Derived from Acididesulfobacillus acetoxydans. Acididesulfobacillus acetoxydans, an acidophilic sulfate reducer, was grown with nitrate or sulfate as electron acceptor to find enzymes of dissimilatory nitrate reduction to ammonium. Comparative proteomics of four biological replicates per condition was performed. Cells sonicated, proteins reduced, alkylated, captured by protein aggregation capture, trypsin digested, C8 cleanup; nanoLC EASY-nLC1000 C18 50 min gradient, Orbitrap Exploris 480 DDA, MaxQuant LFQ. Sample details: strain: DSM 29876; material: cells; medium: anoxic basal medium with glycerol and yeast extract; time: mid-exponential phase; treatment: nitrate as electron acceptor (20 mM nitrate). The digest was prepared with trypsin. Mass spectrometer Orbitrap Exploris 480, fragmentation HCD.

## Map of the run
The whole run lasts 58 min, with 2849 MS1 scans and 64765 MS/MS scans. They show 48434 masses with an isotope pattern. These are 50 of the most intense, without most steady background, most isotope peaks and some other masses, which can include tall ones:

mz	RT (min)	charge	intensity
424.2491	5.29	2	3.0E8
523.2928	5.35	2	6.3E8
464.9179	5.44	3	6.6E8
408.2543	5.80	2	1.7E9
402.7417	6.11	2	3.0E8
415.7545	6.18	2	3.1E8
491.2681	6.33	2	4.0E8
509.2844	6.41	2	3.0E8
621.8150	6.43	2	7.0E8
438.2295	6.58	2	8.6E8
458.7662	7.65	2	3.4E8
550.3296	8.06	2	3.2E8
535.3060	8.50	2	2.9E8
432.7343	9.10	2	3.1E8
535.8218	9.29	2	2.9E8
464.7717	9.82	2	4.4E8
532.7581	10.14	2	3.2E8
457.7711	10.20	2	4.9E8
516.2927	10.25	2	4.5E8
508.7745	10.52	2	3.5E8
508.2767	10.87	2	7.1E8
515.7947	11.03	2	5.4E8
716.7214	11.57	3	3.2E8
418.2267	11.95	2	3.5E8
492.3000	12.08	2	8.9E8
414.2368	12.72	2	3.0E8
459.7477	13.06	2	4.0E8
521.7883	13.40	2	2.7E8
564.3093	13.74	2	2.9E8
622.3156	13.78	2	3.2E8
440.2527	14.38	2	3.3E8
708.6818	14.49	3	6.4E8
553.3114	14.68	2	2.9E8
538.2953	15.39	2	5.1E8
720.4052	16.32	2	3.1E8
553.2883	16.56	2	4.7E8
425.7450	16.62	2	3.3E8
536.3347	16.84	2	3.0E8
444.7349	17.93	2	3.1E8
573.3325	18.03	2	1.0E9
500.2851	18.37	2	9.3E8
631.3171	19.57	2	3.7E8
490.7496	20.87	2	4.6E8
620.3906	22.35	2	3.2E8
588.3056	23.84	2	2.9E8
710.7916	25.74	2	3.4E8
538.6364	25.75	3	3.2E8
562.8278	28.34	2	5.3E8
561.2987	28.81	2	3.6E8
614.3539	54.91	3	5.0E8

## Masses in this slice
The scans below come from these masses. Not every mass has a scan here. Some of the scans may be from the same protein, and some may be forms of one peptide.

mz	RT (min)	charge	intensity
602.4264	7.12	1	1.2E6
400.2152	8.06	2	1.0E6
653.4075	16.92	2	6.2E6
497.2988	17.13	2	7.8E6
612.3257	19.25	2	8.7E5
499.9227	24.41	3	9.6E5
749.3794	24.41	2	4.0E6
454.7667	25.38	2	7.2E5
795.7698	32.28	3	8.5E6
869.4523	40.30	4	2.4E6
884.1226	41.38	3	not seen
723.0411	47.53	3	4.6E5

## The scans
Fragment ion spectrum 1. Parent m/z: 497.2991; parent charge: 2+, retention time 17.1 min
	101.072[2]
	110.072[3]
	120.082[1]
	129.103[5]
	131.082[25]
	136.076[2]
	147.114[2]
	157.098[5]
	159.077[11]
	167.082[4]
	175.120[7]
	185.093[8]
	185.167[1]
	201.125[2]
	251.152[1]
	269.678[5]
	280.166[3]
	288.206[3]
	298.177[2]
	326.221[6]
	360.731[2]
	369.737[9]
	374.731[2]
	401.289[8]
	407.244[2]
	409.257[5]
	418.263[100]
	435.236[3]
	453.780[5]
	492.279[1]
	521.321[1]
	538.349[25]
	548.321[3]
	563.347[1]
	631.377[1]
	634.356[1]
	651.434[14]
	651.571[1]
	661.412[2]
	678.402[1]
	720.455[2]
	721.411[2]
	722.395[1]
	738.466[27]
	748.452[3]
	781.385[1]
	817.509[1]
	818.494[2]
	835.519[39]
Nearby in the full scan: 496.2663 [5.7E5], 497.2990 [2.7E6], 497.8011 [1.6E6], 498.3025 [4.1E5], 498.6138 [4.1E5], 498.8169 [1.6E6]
Putative IDs: {"SAPSLHILR": "99%"}
Peak identities: 110.072 (imm. H), 131.082 (a2), 157.098 (internal-PS-CO), 159.077 (b2), 167.082 (internal-PS-H2O), 175.120 (y1), 185.093 (internal-PS), 201.125 (internal-SL), 251.152 (internal-LH), 269.678 (y4++), 280.166 (internal-PSL-H2O), 288.206 (y2), 298.177 (internal-PSL), 326.221 (y5++), 360.731 (y6-H2O++), 369.737 (y6++), 401.289 (y3), 409.257 (y7-H2O++), 418.263 (y7++), 435.236 (internal-PSLH), 453.780 (y8++), 521.321 (y4-NH3), 538.349 (y4), 548.321 (internal-PSLHI), 651.434 (y5), 720.455 (y6-H2O), 738.466 (y6), 817.509 (y7-H2O), 818.494 (y7-NH3), 835.519 (y7)

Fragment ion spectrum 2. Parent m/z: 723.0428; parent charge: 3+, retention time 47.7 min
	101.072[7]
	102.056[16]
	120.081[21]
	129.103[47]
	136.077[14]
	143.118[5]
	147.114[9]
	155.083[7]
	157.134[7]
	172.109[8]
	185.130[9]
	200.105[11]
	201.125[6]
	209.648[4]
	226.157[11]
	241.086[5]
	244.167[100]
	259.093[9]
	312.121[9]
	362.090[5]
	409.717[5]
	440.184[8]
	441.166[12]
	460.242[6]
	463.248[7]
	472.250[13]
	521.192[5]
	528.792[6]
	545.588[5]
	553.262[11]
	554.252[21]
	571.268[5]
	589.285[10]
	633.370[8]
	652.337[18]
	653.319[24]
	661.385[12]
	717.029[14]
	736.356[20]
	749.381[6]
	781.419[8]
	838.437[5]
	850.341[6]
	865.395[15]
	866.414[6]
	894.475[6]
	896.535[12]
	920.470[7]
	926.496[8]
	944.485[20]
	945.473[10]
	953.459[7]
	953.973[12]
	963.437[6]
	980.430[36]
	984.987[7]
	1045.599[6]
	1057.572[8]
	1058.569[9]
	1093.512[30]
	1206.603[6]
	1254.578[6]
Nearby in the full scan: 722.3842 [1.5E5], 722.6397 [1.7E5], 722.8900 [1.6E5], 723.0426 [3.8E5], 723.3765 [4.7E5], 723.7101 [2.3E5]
Putative IDs: {"QAEELVKYILDEFETDPK": "90%"}
Peak identities: 101.072 (a1), 102.056 (imm. E), 120.081 (imm. F), 129.103 (y1-H2O), 136.077 (imm. Y), 147.114 (y1), 172.109 (a2), 200.105 (b2), 226.157 (y2-H2O), 241.086 (internal-EE-H2O), 244.167 (y2), 259.093 (internal-EE), 312.121 (b3-NH3), 440.184 (b4-H2O), 441.166 (b4-NH3), 460.242 (y4), 472.250 (b8-H2O++), 521.192 (internal-DEFE), 528.792 (b9-H2O++), 553.262 (b5-H2O), 554.252 (b5-NH3), 571.268 (b5), 589.285 (y5), 652.337 (b6-H2O), 653.319 (b6-NH3), 717.029 (parent-H2O+++), 736.356 (y6), 749.381 (y12++), 781.419 (b7-NH3), 865.395 (y7), 944.485 (b8-NH3), 953.459 (b16-H2O++), 980.430 (y8), 1057.572 (b9-NH3), 1058.569 (b9-NH3 isotope), 1093.512 (y9), 1206.603 (y10)

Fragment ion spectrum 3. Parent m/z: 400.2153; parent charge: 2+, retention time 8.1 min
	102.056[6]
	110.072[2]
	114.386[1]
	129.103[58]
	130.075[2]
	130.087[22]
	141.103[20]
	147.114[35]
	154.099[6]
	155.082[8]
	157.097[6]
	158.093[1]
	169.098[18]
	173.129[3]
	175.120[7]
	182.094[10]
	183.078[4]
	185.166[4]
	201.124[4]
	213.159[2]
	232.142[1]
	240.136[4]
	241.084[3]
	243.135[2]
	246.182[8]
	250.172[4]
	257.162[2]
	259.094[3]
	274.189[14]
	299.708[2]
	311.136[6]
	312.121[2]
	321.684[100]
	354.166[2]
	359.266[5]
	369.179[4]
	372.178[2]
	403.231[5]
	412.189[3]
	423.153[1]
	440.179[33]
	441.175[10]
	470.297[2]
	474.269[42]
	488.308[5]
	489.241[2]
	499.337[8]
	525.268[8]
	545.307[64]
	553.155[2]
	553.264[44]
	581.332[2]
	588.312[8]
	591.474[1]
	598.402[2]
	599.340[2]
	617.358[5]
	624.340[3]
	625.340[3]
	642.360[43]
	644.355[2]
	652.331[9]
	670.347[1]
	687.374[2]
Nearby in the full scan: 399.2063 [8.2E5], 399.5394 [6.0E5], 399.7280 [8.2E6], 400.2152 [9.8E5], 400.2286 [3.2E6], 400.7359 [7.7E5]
Putative IDs: {"[Gln->pyro-Glu]-QAEELVK": "90%"}
Peak identities: 102.056 (imm. E), 129.103 (y1-H2O), 130.087 (y1-NH3), 147.114 (y1), 155.082 (a2), 183.078 (b2), 246.182 (y2), 312.121 (b3), 359.266 (y3), 423.153 (b4-H2O), 470.297 (y4-H2O), 488.308 (y4), 599.340 (y5-H2O), 617.358 (y5)
Another precursor seems to contribute: GVPAAEVR/2 at m/z 399.73, with 157.097 (b2), 175.120 (y1), 274.189 (y2), 403.231 (y3), 474.269 (y4), 525.268 (b6), 545.307 (y5), 624.340 (b7), 642.360 (y6)

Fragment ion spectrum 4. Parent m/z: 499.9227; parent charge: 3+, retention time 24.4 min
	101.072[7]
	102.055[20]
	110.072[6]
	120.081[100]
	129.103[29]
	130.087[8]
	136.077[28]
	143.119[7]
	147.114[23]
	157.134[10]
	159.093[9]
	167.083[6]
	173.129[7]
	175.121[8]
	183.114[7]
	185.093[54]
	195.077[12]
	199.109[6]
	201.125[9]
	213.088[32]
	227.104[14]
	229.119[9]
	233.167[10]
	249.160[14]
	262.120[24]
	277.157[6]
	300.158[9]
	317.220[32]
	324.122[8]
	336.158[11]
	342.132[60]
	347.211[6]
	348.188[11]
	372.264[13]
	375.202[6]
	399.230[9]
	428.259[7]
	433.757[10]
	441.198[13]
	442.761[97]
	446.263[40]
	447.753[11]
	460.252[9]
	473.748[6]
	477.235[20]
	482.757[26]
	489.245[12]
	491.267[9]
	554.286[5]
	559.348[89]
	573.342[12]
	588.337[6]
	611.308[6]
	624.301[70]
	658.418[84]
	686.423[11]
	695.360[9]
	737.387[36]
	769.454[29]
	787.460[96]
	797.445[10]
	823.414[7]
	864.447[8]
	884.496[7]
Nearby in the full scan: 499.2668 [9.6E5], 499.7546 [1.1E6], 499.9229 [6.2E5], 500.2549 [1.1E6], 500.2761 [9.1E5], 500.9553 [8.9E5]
Putative IDs: {"YILDEFETDPKK": "90%"}
Peak identities: 102.055 (imm. E), 120.081 (imm. F), 129.103 (y1-H2O), 130.087 (y1-NH3), 136.077 (imm. Y), 147.114 (y1), 249.160 (a2), 277.157 (b2), 372.264 (y3), 588.337 (y5), 611.308 (y10++), 864.447 (y7)
Another precursor seems to contribute: GGFLFENSK/2 at m/z 499.75, with 262.120 (b3), 348.188 (y3), 477.235 (y4), 624.301 (y5), 737.387 (y6)

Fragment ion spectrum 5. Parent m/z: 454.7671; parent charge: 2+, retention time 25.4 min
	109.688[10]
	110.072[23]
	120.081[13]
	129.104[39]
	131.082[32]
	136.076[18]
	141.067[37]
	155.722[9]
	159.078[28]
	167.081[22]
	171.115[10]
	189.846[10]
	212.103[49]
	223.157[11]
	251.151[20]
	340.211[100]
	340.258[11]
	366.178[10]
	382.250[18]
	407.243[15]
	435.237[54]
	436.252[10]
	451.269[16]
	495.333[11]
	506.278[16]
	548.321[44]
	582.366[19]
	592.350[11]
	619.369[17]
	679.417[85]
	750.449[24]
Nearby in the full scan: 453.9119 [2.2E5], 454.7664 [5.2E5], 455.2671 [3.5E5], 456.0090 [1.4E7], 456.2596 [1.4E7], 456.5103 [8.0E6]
Putative IDs: {"ASAPSLHIL": "99%"}
Peak identities: 110.072 (imm. H), 131.082 (a2), 141.067 (b2-H2O), 159.078 (b2), 212.103 (b3-H2O), 223.157 (internal-LH-CO), 251.151 (internal-LH), 340.211 (y6++), 382.250 (y3), 435.237 (internal-PSLH), 451.269 (internal-SLHI), 495.333 (y4), 548.321 (internal-PSLHI), 582.366 (y5), 679.417 (y6), 750.449 (y7)

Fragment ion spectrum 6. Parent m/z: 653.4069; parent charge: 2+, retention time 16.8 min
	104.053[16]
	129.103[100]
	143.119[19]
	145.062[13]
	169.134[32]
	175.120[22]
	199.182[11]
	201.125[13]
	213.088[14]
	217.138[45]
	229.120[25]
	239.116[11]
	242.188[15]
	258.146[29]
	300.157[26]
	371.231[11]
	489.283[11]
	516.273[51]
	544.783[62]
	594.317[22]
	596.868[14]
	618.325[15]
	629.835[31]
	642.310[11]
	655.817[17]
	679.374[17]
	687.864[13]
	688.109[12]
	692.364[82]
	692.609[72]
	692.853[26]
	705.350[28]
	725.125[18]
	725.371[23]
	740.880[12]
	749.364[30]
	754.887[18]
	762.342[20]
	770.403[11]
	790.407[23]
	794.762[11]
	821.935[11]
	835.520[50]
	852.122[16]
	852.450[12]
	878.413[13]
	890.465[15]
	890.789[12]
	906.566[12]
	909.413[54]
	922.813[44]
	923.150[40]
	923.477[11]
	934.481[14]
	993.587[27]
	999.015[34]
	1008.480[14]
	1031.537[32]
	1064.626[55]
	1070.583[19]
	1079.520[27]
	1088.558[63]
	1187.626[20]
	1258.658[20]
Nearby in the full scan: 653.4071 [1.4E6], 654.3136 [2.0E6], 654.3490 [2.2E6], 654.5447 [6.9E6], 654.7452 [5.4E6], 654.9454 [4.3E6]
Putative IDs: {"LKASAPSLHILR": "90%"}
Peak identities: 175.120 (y1), 242.188 (b2), 596.868 (y11++), 835.520 (y7), 906.566 (y8), 993.587 (y9), 1064.626 (y10)
Another precursor seems to contribute: SGIIMPDTAKEKPQEGEVVAVGPGKMEKGER/5 at m/z 654.34, with 145.062 (b2), 258.146 (b3), 371.231 (b4), 489.283 (y4), 618.325 (y5), 749.364 (y6), 934.481 (y8), 1031.537 (y9), 1088.558 (y10), 1187.626 (y11), 1258.658 (y12)

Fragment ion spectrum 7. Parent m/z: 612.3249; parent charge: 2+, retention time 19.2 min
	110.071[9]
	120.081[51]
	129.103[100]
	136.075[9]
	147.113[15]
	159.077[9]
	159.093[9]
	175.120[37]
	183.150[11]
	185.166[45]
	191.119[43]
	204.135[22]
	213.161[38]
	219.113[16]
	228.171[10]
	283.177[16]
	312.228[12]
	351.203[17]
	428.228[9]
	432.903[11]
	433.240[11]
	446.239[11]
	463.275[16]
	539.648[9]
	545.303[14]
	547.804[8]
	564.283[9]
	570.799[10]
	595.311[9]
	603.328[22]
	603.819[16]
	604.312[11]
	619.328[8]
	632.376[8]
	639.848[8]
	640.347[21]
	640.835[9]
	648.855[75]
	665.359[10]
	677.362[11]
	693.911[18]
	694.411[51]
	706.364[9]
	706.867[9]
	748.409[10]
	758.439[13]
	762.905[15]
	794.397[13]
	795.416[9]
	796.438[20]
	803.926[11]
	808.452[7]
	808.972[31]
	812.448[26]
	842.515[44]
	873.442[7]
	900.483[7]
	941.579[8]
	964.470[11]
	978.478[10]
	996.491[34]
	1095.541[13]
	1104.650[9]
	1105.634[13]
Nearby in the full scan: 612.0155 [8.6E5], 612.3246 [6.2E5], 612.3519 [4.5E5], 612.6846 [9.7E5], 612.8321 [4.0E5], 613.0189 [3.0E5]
Putative IDs: {"KVW[Oxidation]ESNIFGK": "90%"}
Peak identities: 120.081 (imm. F), 129.103 (y1-H2O), 147.113 (y1), 159.093 (imm. W), 204.135 (y2), 228.171 (b2), 351.203 (y3), 428.228 (b7-H2O++), 603.328 (parent-H2O++), 603.819 (parent-NH3++), 665.359 (y6), 794.397 (y7), 873.442 (b7), 978.478 (y8-H2O), 996.491 (y8), 1095.541 (y9)

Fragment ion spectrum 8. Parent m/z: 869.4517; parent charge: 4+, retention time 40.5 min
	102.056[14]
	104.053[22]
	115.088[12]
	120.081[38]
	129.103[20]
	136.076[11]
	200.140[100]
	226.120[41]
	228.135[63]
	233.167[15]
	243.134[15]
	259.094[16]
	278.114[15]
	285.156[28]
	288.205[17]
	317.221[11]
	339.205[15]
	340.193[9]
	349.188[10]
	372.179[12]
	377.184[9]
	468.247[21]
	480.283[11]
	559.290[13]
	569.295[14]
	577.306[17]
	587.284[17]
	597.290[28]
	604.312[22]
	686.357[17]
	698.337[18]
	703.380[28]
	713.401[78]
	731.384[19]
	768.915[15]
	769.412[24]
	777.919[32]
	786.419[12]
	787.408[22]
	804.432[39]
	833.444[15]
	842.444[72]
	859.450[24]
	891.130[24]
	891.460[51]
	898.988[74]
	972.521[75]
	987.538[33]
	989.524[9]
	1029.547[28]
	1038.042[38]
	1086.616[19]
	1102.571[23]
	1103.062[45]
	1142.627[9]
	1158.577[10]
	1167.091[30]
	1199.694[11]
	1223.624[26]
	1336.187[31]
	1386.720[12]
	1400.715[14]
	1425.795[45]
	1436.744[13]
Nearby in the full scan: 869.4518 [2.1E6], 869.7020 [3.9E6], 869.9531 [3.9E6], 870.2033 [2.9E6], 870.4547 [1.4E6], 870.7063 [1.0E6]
Putative IDs: {"NIGYGVVTPQLEEMFLEEPELVKQGGHYGIK": "99%"}
Peak identities: 102.056 (imm. E), 104.053 (imm. M), 120.081 (imm. F), 129.103 (y1-H2O), 136.076 (imm. Y), 200.140 (a2), 226.120 (internal-PQ), 228.135 (b2), 243.134 (internal-LE), 259.094 (internal-EE), 278.114 (internal-GYG), 285.156 (b3), 317.221 (y3), 339.205 (internal-PQL), 372.179 (internal-LEE), 377.184 (internal-GYGV), 468.247 (internal-PQLE), 480.283 (y4), 587.284 (b6-NH3), 597.290 (internal-PQLEE), 604.312 (b6), 686.357 (b7-NH3), 703.380 (b7), 713.401 (y13++), 731.384 (y7), 768.915 (y14-H2O++), 769.412 (y14-NH3++), 777.919 (y14++), 786.419 (b8-H2O), 787.408 (b8-NH3), 804.432 (b8), 833.444 (y15-H2O++), 842.444 (y15++), 859.450 (y8), 891.130 (y23+++), 891.460 (y23+++ isotope), 898.988 (y16++), 972.521 (y17++), 987.538 (y9), 1029.547 (b10), 1038.042 (y18++), 1086.616 (y10), 1102.571 (y19++), 1142.627 (b11), 1158.577 (y20-NH3++), 1167.091 (y20++), 1199.694 (y11), 1223.624 (y21++), 1336.187 (y23++), 1386.720 (y24++), 1400.715 (b13), 1425.795 (y13)

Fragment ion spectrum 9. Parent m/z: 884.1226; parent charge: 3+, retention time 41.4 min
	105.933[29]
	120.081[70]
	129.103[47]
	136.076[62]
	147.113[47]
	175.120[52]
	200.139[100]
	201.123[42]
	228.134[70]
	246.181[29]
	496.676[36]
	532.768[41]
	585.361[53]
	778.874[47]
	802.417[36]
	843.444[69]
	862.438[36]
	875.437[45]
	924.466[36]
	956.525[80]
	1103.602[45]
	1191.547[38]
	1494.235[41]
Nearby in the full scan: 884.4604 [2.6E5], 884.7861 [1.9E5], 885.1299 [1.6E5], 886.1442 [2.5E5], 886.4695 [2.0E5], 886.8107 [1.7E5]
Putative IDs: {"NIGYGVVTPQLEEM[Oxidation]FLEEPELVK": "90%"}
Peak identities: 120.081 (imm. F), 129.103 (y1-H2O), 136.076 (imm. Y), 147.113 (y1), 200.139 (a2), 201.123 (internal-VT), 228.134 (b2), 246.181 (y2), 585.361 (y5), 843.444 (y7), 875.437 (y14++), 956.525 (y8), 1103.602 (y9)

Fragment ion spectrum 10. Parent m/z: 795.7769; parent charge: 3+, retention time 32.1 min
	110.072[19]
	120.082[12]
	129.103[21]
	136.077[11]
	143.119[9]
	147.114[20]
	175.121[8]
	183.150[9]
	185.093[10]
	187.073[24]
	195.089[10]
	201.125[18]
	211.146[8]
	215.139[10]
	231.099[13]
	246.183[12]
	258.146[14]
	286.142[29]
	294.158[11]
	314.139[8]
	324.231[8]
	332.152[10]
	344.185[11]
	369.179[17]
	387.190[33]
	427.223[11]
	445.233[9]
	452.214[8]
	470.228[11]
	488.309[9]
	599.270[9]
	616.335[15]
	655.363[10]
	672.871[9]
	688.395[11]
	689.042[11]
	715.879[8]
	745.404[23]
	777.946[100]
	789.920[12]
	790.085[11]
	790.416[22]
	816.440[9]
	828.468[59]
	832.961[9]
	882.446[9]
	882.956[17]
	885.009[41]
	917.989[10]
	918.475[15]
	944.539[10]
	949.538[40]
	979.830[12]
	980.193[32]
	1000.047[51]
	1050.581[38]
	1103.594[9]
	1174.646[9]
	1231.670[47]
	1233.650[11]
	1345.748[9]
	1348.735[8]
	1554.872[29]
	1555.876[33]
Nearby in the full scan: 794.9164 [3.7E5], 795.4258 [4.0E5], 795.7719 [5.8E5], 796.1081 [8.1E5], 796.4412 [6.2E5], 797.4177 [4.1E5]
Compared with scan 3, this peptide measures about 1585.89 Da heavier. The peaks in common include scan 3's y1, y2 and y4.
Putative IDs: {"ADVTTEITPLIGTEKQAEELVK": "90%"}
Peak identities: 129.103 (y1-H2O), 147.114 (y1), 183.150 (internal-PL-CO), 187.073 (b2), 201.125 (internal-VT), 211.146 (internal-PL), 215.139 (internal-IT), 231.099 (internal-TE), 246.183 (y2), 258.146 (a3), 286.142 (b3), 324.231 (internal-PLI), 344.185 (internal-TEI), 369.179 (b4-H2O), 387.190 (b4), 445.233 (internal-TTEI), 470.228 (b5-H2O), 488.309 (y4), 599.270 (b6-H2O), 616.335 (y11++), 672.871 (y12++), 688.395 (y6), 777.946 (y14++), 790.085 (parent-NH3+++), 790.416 (parent-NH3+++ isotope), 816.440 (y7), 828.468 (y15++), 885.009 (y16++), 944.539 (y8), 949.538 (y17++), 1000.047 (y18++), 1050.581 (y19++), 1174.646 (y10), 1231.670 (y11), 1554.872 (y14), 1555.876 (y14 isotope)

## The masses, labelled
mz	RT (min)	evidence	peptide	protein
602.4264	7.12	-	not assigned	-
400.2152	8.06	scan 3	[Gln->pyro-Glu]-QAEELVK	Stage IV sporulation protein A (A0A8S0Y3G1)
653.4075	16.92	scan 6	LKASAPSLHILR	Stage IV sporulation protein A (A0A8S0Y3G1)
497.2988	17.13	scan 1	SAPSLHILR	Stage IV sporulation protein A (A0A8S0Y3G1)
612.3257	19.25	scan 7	KVW[Oxidation]ESNIFGK	Stage IV sporulation protein A (A0A8S0Y3G1)
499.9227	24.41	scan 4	YILDEFETDPKK	Stage IV sporulation protein A (A0A8S0Y3G1)
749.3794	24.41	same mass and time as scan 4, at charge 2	YILDEFETDPKK	Stage IV sporulation protein A (A0A8S0Y3G1)
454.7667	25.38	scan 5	ASAPSLHIL	Stage IV sporulation protein A (A0A8S0Y3G1)
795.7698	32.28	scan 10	ADVTTEITPLIGTEKQAEELVK	Stage IV sporulation protein A (A0A8S0Y3G1)
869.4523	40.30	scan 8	NIGYGVVTPQLEEMFLEEPELVKQGGHYGIK	Stage IV sporulation protein A (A0A8S0Y3G1)
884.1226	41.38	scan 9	NIGYGVVTPQLEEM[Oxidation]FLEEPELVK	Stage IV sporulation protein A (A0A8S0Y3G1)
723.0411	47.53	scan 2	QAEELVKYILDEFETDPK	Stage IV sporulation protein A (A0A8S0Y3G1)

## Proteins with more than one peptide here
- Scans 1, 2, 3, 4, 5, 6, 7, 8, 9 and 10: 10 peptides of Stage IV sporulation protein A (DEACI_2607, A0A8S0Y3G1). These scans cover residues 364-449 of its 494 residues.